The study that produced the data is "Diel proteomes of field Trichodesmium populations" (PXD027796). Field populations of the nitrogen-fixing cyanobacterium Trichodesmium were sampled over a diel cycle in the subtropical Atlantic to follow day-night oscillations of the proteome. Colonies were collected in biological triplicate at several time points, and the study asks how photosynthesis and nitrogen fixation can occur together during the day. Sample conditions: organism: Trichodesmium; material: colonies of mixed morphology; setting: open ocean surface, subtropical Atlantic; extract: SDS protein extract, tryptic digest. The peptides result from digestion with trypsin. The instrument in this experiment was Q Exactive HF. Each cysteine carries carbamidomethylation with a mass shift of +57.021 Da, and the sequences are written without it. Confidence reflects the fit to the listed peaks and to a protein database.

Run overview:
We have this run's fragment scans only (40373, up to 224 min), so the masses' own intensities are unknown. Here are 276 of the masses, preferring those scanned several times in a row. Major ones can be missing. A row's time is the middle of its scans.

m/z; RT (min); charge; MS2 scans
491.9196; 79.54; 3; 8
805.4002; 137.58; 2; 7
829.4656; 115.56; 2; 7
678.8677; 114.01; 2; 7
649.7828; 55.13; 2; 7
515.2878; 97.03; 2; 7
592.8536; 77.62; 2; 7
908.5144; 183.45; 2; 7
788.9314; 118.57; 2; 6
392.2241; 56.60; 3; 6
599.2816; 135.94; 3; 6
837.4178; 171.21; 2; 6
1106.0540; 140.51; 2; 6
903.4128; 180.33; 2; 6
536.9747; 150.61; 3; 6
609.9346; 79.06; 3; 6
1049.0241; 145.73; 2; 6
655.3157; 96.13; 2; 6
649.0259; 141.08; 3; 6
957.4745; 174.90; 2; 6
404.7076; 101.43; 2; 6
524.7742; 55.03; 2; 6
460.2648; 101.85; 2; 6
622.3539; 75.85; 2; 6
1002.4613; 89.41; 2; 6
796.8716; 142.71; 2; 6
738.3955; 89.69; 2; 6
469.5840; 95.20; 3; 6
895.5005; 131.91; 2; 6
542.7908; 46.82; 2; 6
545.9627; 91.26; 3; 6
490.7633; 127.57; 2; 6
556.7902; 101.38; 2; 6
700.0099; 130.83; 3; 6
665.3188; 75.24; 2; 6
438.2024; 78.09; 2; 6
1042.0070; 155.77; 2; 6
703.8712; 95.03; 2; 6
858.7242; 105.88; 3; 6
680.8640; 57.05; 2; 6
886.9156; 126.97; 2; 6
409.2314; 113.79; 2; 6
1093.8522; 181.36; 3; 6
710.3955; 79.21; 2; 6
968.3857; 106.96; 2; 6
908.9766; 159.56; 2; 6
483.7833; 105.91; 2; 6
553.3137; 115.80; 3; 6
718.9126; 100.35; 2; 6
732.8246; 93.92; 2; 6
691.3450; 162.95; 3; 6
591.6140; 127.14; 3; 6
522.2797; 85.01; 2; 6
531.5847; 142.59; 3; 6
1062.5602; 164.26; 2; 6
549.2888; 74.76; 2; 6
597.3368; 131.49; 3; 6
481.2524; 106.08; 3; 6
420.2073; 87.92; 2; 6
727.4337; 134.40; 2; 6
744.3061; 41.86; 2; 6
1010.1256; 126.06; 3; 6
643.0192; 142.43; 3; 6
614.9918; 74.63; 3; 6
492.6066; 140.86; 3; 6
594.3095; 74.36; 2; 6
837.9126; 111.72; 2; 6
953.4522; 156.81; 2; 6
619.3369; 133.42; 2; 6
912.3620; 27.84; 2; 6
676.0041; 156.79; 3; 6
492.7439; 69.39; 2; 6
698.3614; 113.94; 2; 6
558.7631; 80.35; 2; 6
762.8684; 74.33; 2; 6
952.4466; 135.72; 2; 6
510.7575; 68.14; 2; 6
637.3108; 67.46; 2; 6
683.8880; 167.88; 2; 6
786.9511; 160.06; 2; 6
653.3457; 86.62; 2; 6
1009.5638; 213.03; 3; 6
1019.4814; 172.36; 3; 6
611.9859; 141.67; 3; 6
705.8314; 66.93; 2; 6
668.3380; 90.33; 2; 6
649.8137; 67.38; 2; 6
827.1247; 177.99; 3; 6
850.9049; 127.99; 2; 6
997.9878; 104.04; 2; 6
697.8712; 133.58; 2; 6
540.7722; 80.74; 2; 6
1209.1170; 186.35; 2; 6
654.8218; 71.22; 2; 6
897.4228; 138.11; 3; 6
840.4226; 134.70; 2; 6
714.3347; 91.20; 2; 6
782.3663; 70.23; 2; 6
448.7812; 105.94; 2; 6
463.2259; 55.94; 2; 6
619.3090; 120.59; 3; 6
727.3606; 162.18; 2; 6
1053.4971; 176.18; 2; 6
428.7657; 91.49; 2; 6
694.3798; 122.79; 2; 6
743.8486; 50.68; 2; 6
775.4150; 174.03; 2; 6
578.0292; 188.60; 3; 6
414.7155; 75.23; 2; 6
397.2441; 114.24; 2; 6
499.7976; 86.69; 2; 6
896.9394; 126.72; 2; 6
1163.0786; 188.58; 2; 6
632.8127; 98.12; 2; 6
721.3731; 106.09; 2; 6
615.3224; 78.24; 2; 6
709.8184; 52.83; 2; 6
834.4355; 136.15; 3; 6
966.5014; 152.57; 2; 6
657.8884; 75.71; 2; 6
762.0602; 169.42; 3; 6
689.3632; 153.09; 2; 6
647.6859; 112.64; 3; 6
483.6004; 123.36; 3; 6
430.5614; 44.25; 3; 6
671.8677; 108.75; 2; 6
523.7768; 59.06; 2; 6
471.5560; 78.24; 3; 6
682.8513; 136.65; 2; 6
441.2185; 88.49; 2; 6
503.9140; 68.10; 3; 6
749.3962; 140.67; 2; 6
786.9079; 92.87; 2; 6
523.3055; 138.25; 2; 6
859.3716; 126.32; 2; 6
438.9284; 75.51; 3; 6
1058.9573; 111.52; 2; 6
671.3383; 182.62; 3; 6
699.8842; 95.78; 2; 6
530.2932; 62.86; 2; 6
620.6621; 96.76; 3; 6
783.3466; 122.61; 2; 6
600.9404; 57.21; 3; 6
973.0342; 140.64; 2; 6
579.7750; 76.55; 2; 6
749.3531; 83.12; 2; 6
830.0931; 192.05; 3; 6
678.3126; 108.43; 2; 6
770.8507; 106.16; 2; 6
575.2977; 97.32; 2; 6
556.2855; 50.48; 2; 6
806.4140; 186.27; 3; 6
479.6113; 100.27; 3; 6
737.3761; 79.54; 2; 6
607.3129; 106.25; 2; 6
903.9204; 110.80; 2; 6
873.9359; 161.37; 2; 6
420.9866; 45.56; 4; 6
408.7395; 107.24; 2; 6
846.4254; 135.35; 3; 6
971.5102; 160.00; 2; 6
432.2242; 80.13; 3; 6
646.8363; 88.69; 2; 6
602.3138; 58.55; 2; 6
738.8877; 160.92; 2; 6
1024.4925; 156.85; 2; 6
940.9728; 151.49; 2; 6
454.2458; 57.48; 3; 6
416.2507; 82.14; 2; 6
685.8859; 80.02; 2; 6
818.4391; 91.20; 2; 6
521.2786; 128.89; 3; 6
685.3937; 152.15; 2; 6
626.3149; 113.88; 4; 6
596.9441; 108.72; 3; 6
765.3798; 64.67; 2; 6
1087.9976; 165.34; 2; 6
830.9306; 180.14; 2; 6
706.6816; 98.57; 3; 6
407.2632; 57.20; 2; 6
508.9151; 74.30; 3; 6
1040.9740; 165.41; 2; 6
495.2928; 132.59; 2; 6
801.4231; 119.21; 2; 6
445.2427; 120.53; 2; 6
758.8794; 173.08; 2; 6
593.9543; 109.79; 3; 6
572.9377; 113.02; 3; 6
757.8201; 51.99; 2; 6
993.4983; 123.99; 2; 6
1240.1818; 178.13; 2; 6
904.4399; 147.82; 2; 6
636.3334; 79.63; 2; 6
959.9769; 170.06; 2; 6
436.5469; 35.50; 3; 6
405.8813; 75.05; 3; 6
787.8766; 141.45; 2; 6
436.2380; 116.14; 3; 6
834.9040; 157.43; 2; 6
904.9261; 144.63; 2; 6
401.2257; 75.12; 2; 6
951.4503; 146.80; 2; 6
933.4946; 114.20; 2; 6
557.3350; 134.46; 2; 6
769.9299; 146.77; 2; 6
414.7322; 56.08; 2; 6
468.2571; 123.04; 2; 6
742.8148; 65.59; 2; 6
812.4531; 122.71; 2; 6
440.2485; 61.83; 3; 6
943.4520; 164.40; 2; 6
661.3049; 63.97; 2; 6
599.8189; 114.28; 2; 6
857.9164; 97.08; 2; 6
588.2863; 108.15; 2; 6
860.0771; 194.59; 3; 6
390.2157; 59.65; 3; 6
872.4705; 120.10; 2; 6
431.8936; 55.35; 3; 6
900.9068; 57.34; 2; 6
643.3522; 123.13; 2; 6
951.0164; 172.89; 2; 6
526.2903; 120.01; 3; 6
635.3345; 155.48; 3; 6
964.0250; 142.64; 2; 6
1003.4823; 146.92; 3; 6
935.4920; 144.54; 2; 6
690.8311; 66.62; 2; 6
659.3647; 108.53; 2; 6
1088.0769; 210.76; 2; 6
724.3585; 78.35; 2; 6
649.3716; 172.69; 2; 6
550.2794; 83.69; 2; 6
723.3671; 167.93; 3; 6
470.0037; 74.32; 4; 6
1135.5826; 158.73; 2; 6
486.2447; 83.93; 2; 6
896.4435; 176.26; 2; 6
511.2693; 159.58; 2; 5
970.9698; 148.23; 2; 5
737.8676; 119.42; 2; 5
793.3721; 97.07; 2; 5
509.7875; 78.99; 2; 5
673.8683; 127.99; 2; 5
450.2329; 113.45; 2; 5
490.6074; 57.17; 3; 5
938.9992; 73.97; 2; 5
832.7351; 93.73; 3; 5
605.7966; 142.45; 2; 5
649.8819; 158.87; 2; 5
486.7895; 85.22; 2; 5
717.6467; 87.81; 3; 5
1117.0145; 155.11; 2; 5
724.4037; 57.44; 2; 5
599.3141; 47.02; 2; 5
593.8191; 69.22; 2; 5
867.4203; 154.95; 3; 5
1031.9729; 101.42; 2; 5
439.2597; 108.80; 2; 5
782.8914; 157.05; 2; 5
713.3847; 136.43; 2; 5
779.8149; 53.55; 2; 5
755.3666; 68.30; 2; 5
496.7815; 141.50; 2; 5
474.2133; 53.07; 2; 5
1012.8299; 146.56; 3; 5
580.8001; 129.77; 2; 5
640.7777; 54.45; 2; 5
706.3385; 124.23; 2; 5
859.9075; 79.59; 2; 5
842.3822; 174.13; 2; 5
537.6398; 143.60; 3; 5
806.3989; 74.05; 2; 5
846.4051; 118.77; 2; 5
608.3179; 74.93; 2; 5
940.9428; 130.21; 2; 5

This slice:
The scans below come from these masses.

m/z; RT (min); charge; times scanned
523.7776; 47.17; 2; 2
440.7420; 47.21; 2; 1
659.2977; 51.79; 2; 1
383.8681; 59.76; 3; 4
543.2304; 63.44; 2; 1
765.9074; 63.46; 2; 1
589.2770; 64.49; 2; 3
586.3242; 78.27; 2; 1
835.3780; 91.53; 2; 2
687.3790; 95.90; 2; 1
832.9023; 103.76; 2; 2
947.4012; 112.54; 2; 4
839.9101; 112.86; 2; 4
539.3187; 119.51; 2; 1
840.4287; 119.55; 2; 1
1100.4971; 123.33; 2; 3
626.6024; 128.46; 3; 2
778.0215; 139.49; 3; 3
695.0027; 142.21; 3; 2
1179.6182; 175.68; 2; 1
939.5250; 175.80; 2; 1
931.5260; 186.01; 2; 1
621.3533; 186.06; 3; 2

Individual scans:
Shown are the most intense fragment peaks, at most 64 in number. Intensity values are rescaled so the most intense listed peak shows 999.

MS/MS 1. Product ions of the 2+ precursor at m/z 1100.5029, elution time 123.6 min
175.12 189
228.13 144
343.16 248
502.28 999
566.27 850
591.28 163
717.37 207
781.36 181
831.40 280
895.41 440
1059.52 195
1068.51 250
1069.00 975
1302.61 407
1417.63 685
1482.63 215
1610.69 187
Peptide call: GGLDFTKDDENINSQPFM[Oxidation]R
Conf.: 0.30
Other contenders: GGLDFTKDDENINSQP[Oxidation]FMR (confidence 0.10); none of these (confidence 0.60)
Fragment annotation for the leading candidate: y1 at 175.12; b3 at 228.13; b4 at 343.16; y4-CH4SO at 502.28; y4 at 566.27; b6 at 591.28; y6-CH4SO at 717.37; y6 at 781.36; y12-CH4SO at 1417.63

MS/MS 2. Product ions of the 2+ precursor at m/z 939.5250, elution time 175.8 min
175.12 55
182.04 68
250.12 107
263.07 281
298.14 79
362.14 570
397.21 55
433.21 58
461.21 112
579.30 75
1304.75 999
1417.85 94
Peptide call: DM[Oxidation]VVIPYKDSLLLLSR
Conf.: 0.90
Fragment annotation: y1 at 175.12; b2 at 263.07; b3-CH4SO at 298.14; b3 at 362.14; b4-CH4SO at 397.21; a4 at 433.21; b4 at 461.21; y11 at 1304.75; y12 at 1417.85

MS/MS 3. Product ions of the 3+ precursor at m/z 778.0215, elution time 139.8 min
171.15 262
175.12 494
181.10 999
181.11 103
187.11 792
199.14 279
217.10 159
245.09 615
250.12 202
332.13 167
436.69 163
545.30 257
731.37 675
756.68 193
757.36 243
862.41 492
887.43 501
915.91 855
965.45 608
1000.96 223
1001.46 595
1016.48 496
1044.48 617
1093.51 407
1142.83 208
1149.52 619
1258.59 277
Peptide call: M[Oxidation]PSAVGYQPTLGTEMGELQER, carrying a sodium ion in place of a proton (+21.982 Da) at an undetermined site
Conf.: 0.25
Other contenders: MP[Oxidation]SAVGYQPTLGTEMGELQER with a sodium ion in place of a proton (+21.982 Da); the site is not settled (confidence 0.15); none of these (confidence 0.60)
Fragment annotation for the leading candidate: y1 at 175.12; b2-CH4SO at 181.10; a2 at 217.10; b2 at 245.09; b3 at 332.13; y4 at 545.30; y6 at 731.37; y7 at 862.41; y16 2+ at 915.91; y17 2+ at 965.45; y18 2+ at 1000.96; y19 2+ at 1044.48

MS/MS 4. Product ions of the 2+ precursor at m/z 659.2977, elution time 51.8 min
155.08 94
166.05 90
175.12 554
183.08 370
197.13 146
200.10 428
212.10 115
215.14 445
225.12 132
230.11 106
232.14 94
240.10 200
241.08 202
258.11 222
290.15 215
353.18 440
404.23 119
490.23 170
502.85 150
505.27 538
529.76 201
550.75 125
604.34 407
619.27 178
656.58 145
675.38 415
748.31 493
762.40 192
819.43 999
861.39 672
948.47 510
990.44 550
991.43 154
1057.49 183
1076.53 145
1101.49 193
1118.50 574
Peptide call: AQQELEEAEDR
Conf.: 0.99
Fragment annotation: y1 at 175.12; b2-NH3 at 183.08; b2 at 200.10; int. QE-CO at 230.11; int. QE-H2O at 240.10; int. QE at 258.11; y2 at 290.15; y4 at 490.23; y9-H2O 2+ at 550.75; y5 at 619.27; y6 at 748.31; y7 at 861.39; y8 at 990.44; y9 at 1118.50
Likely interfering peptide: EIQEGSAVTATGR/2 at m/z 659.83, with y2 at 232.14; y4 at 404.23; y5 at 505.27; y6 at 604.34; y7 at 675.38; y10 at 948.47; y11 at 1076.53

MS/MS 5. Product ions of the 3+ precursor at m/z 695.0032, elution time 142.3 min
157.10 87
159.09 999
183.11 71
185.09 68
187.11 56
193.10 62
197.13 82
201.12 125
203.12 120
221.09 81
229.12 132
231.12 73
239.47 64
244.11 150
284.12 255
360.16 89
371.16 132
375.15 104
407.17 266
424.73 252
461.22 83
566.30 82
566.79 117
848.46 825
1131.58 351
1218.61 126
Peptide call: YGWMVEVSPADPSFQNKK
Conf.: 0.90
Fragment annotation: int. SP-CO at 157.10; immonium W at 159.09; int. SP at 185.09; int. VS at 187.11; a2 at 193.10; int. VE-CO at 201.12; int. MV-CO at 203.12; b2 at 221.09; int. VE at 229.12; int. MV at 231.12; int. GW at 244.11; int. PAD at 284.12; int. MVE at 360.16; int. SPAD at 371.16; int. GWM at 375.15; b3 at 407.17; y7 2+ at 424.73; y10 2+ at 566.30; y7 at 848.46; y10 at 1131.58; y11 at 1218.61

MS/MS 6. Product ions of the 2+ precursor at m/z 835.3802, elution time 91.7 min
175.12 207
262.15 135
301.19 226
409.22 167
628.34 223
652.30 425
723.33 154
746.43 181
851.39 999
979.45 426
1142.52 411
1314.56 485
Peptide call: LNQGDYQGAANEFSR
Conf.: 0.99
Fragment annotation: y1 at 175.12; y2 at 262.15; y3 at 409.22; y5 at 652.30; y6 at 723.33; y8 at 851.39; y9 at 979.45; y10 at 1142.52; y12 at 1314.56

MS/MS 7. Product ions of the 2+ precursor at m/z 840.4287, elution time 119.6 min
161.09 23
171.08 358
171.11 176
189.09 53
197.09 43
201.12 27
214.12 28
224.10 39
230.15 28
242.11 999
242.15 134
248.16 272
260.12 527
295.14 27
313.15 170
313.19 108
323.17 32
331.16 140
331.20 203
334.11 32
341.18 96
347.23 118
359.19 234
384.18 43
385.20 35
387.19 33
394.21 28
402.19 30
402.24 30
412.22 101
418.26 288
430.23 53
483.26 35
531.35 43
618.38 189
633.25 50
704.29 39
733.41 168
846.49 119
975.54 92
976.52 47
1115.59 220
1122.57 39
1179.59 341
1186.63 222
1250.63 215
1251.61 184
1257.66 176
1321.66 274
Peptide call: STAVAAGM[Oxidation]ELDSIAVTK
Conf.: 0.99
Fragment annotation: a2 at 161.09; b2-H2O at 171.08; int. AV at 171.11; b2 at 189.09; int. SI at 201.12; y2-H2O at 230.15; b3-H2O at 242.11; int. AVA at 242.15; y2 at 248.16; b3 at 260.12; int. AVAA at 313.19; a4 at 331.20; int. GM[Oxidation]E at 334.11; b4-H2O at 341.18; y3 at 347.23; b4 at 359.19; int. DSIA at 387.19; b5-H2O at 412.22; y4 at 418.26; b5 at 430.23; b6-H2O at 483.26; y5 at 531.35; y6 at 618.38; y7 at 733.41; y8 at 846.49; y9 at 975.54; y11-CH4SO at 1115.59; y10 at 1122.57; y11 at 1179.59; y12-CH4SO at 1186.63; y12 at 1250.63; y13 at 1321.66

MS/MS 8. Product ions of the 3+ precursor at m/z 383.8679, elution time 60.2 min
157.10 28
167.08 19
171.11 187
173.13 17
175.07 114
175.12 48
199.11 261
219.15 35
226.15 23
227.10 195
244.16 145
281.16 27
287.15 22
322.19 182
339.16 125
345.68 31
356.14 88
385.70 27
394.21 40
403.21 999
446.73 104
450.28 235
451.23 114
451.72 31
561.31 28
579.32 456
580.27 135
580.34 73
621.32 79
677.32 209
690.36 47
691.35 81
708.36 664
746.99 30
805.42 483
Peptide call: GLSSPEEFRK
Conf.: 0.99
Fragment annotation: b2 at 171.11; int. SS at 175.07; int. PE-CO at 199.11; int. PE at 227.10; y4-H2O 2+ at 281.16; y5-H2O 2+ at 345.68; int. PEE at 356.14; y6-H2O 2+ at 394.21; y6 2+ at 403.21; y7 2+ at 446.73; y3 at 450.28; y4-H2O at 561.31; y4 at 579.32; y5 at 708.36; y6 at 805.42

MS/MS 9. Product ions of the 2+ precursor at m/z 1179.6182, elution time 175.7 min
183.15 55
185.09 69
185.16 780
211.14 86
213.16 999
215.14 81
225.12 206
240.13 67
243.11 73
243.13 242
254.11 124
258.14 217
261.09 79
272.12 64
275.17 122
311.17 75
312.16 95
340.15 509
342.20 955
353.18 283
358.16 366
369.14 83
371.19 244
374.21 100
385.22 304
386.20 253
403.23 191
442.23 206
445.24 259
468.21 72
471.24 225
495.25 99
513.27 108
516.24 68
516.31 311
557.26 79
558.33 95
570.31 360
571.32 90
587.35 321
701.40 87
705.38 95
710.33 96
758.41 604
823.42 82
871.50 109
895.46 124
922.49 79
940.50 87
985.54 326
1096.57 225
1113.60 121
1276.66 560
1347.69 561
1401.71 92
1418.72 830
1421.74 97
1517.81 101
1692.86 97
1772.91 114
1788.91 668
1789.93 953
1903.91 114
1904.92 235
Peptide call: no confident match

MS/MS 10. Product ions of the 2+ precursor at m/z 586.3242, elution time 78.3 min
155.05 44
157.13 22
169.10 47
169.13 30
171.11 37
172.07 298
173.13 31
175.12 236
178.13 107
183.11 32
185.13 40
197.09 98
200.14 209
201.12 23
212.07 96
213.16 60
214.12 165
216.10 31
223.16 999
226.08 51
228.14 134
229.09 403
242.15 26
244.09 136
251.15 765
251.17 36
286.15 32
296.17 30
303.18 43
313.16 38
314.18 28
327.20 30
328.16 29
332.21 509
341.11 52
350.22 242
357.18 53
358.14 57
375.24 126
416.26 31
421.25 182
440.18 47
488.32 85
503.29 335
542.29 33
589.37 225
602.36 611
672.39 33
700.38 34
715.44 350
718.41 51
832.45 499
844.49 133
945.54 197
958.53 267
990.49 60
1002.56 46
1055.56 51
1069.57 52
Peptide call: VNNEIVSIQR
Conf.: 0.99
Fragment annotation: y1 at 175.12; b2-NH3 at 197.09; b2 at 214.12; y2-NH3 at 286.15; y2 at 303.18; b3 at 328.16; int. NEI at 357.18; int. NNE at 358.14; y3 at 416.26; b4-NH3 at 440.18; y4 at 503.29; y5 at 602.36; y6 at 715.44; y7 at 844.49; y8 at 958.53; y9-NH3 at 1055.56
Likely interfering peptide: NGGINETITVR/2 at m/z 587.32, with b2 at 172.07; b3 at 229.09; y3 at 375.24; y4 at 488.32; y5 at 589.37; y6 at 718.41; y7 at 832.45; y8 at 945.54

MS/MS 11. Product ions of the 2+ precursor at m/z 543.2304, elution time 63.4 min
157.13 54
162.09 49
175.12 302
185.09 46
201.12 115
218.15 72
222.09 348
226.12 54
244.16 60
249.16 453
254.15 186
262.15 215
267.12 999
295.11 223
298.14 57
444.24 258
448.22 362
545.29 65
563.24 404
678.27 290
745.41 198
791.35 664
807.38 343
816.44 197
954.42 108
Peptide call: MYLDDGESR
Conf.: 0.99
Fragment annotation: y1 at 175.12; y2 at 262.15; a2 at 267.12; b2 at 295.11; y4 at 448.22; y5 at 563.24; y6 at 678.27; y7 at 791.35; y8 at 954.42

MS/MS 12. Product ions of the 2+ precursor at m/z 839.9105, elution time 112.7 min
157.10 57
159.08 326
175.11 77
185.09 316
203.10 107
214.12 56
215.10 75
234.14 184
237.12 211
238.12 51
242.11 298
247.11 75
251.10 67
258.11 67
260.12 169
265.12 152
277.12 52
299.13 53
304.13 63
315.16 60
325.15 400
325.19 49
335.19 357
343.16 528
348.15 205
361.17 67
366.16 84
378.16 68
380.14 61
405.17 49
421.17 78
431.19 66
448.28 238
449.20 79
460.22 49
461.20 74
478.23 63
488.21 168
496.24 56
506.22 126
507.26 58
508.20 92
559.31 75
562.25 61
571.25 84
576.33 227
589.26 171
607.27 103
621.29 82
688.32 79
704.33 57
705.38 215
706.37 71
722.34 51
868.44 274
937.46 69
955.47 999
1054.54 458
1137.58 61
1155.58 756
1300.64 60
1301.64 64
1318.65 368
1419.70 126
Peptide call: unassigned

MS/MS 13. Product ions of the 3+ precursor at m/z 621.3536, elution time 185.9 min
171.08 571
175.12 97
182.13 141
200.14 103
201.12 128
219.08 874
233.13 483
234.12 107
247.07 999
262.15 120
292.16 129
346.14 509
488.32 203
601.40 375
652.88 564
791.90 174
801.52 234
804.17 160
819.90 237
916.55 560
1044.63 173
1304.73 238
Compared with scan 2, this peptide measures about 16.00 Da lighter. Recurring here: scan 2's y1. Moved by the same mass: scan 2's b2 to 247.07, b3 to 346.14.
Peptide call: DMVVIPYKDSLLLLSR
Conf.: 0.99
Fragment annotation: y1 at 175.12; int. SL at 201.12; a2 at 219.08; b2 at 247.07; y2 at 262.15; int. YK at 292.16; b3 at 346.14; y4 at 488.32; y5 at 601.40; y11 2+ at 652.88; y7 at 801.52; y8 at 916.55; y9 at 1044.63

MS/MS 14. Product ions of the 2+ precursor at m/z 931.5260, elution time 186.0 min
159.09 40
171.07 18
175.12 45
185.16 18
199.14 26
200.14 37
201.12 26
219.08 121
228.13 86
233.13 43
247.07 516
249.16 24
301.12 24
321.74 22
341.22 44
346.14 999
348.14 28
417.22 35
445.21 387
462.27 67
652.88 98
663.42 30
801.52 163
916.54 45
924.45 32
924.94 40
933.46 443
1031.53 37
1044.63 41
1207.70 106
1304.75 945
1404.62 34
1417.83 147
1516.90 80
Same neutral mass as scan 13, at another charge and at about the same time. Recurring here: scan 13's b2, b3, y1, y7, y8, y9 and y11 2+.
Peptide call: DMVVIPYKDSLLLLSR
Conf.: 0.99
Fragment annotation: y1 at 175.12; int. VV at 199.14; int. SL at 201.12; a2 at 219.08; b2 at 247.07; b3 at 346.14; a4 at 417.22; b4 at 445.21; y11 2+ at 652.88; y7 at 801.52; y8 at 916.54; y9 at 1044.63; y10 at 1207.70; y11 at 1304.75; y12 at 1417.83; y13 at 1516.90

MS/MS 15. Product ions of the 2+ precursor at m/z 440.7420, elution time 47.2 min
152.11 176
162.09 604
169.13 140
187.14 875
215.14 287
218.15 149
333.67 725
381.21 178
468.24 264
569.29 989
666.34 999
Peptide call: LTPTSYAK
Conf.: 0.99
Fragment annotation: a2 at 187.14; b2 at 215.14; y2 at 218.15; y6 2+ at 333.67; y3 at 381.21; y4 at 468.24; y5 at 569.29; y6 at 666.34

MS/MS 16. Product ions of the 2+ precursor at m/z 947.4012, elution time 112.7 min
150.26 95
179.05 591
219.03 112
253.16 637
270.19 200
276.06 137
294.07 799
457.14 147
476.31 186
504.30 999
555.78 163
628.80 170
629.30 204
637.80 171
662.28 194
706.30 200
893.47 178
Peptide call: LRPHPYEFSM[Oxidation]YYDC
Conf.: 0.99
Fragment annotation: y1 at 179.05; b2-NH3 at 253.16; b2 at 270.19; y2-H2O at 276.06; y2 at 294.07; y3 at 457.14; a4 at 476.31; b4 at 504.30; b10-H2O 2+ at 628.80; b10-H2O 2+ 13C at 629.30; b10 2+ at 637.80; b7 at 893.47

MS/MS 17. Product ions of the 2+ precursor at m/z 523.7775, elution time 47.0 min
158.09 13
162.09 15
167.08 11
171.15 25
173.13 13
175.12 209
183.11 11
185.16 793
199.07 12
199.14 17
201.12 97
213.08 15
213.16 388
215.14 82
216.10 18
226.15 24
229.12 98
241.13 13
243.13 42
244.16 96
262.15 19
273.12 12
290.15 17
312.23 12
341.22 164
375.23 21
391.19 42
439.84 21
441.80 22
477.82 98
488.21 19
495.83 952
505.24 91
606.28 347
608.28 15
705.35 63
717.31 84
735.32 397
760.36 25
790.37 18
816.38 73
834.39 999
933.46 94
Peptide call: LVVETNTDR
Conf.: 0.99
Fragment annotation: y1-NH3 at 158.09; int. VV-CO at 171.15; y1 at 175.12; a2 at 185.16; int. VV at 199.14; int. VE-CO at 201.12; b2 at 213.16; int. TN at 216.10; int. VE at 229.12; y2-NH3 at 273.12; y2 at 290.15; b3 at 312.23; y3 at 391.19; y4-NH3 at 488.21; y4 at 505.24; y5 at 606.28; y6-H2O at 717.31; y6 at 735.32; y7-H2O at 816.38; y7 at 834.39; y8 at 933.46

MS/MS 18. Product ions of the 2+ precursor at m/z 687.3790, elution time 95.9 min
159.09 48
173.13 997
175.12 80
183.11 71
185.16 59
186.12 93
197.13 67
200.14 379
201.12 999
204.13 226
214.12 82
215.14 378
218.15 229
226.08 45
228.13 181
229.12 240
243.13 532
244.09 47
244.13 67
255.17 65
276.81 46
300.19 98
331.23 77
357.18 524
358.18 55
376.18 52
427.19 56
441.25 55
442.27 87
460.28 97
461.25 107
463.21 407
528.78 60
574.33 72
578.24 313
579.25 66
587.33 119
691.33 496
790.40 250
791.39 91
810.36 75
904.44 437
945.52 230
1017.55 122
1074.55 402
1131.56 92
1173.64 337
Peptide call: no confident match

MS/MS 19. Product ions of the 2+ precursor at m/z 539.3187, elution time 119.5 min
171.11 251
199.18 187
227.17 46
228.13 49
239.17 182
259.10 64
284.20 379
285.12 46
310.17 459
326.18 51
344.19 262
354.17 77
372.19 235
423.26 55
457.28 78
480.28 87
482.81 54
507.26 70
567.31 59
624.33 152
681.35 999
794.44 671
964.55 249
Peptide call: IGIIGGSGLYK
Conf.: 0.99
Fragment annotation: b2 at 171.11; int. II-CO at 199.18; int. II at 227.17; int. IGG at 228.13; int. GGSG at 259.10; b3 at 284.20; y2 at 310.17; y3 at 423.26; y4 at 480.28; y5 at 567.31; y6 at 624.33; y7 at 681.35; y8 at 794.44; y10 at 964.55

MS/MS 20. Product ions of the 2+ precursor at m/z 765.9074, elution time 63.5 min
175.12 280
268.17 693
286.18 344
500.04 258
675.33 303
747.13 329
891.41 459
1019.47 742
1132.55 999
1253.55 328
Peptide call: ITAILQSENEKER
Conf.: 0.99
Fragment annotation: y1 at 175.12; b3-H2O at 268.17; b3 at 286.18; y5 at 675.33; y7 at 891.41; y8 at 1019.47; y9 at 1132.55

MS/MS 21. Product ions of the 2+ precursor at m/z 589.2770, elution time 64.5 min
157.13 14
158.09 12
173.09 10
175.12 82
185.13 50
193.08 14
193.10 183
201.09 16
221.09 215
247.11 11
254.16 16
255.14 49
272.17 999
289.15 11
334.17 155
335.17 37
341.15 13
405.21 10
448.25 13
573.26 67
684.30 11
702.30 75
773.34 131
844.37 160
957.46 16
Peptide call: GYLAAEGEDPR
Conf.: 0.99
Fragment annotation: int. LA-CO at 157.13; y1-NH3 at 158.09; int. AE-CO at 173.09; y1 at 175.12; int. LA at 185.13; a2 at 193.10; int. AE at 201.09; b2 at 221.09; y2-H2O at 254.16; y2-NH3 at 255.14; y2 at 272.17; b3 at 334.17; b4 at 405.21; y5 at 573.26; y6 at 702.30; y7 at 773.34; y8 at 844.37; y9 at 957.46

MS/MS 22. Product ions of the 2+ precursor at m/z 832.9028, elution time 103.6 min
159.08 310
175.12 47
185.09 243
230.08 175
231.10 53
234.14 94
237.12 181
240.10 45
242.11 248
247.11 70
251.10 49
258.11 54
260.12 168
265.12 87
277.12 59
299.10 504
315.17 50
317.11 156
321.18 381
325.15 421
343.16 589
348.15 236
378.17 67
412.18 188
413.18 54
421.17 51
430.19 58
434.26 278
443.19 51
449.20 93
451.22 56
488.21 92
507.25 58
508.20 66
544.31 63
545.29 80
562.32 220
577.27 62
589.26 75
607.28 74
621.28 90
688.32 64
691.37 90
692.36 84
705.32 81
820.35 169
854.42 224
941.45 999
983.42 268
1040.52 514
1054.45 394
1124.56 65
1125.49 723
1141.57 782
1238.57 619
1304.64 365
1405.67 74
Peptide call: SATTYTVSYEQLSSK
Conf.: 0.99
Fragment annotation: b2 at 159.08; y2 at 234.14; int. TY-CO at 237.12; int. EQ-H2O at 240.10; b3-H2O at 242.11; int. TY-H2O at 247.11; int. SY at 251.10; int. EQ at 258.11; b3 at 260.12; int. TY at 265.12; y3 at 321.18; b4-H2O at 343.16; int. YEQ at 421.17; y4 at 434.26; int. YTVS at 451.22; int. SYEQ at 508.20; y5-H2O at 544.31; y5-NH3 at 545.29; y5 at 562.32; b6-H2O at 607.28; y6 at 691.37; y7 at 854.42; y8 at 941.45; y9 at 1040.52; y10-NH3 at 1124.56; y10 at 1141.57; y11 at 1304.64; y12 at 1405.67

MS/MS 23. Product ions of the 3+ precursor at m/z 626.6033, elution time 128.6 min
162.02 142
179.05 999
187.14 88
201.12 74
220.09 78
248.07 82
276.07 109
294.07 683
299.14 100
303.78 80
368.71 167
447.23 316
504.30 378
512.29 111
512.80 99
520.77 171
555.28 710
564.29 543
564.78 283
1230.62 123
Against scan 16, the neutral mass is about 16.00 Da lighter. Recurring here: scan 16's b4, y1 and y2.
Peptide call: LRPHPYEFSMYYDC
Conf.: 0.90
Fragment annotation: y1 at 179.05; y2-H2O at 276.07; y2 at 294.07; b7 2+ at 447.23; b4 at 504.30; b8 2+ at 520.77; b9-H2O 2+ at 555.28; b9 2+ at 564.29

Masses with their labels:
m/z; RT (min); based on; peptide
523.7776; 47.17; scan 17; LVVETNTDR
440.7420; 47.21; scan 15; LTPTSYAK
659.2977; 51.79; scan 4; AQQELEEAEDR
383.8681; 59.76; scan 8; GLSSPEEFRK
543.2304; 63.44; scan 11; MYLDDGESR
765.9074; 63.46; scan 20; ITAILQSENEKER
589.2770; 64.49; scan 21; GYLAAEGEDPR
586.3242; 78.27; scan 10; VNNEIVSIQR
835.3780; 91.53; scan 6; LNQGDYQGAANEFSR
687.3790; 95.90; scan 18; not assigned
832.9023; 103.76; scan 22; SATTYTVSYEQLSSK
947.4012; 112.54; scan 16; LRPHPYEFSM[Oxidation]YYDC
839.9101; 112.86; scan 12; not assigned
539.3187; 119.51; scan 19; IGIIGGSGLYK
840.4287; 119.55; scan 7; STAVAAGM[Oxidation]ELDSIAVTK
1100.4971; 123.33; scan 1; GGLDFTKDDENINSQPFM[Oxidation]R (only a guess)
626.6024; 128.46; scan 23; LRPHPYEFSMYYDC
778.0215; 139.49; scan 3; M[Oxidation]PSAVGYQPTLGTEMGELQER, carrying a sodium ion in place of a proton (+21.982 Da) at an undetermined site (only a guess)
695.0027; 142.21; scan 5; YGWMVEVSPADPSFQNKK
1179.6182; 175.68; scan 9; not assigned
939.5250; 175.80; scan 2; DM[Oxidation]VVIPYKDSLLLLSR
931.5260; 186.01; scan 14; DMVVIPYKDSLLLLSR
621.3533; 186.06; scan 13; DMVVIPYKDSLLLLSR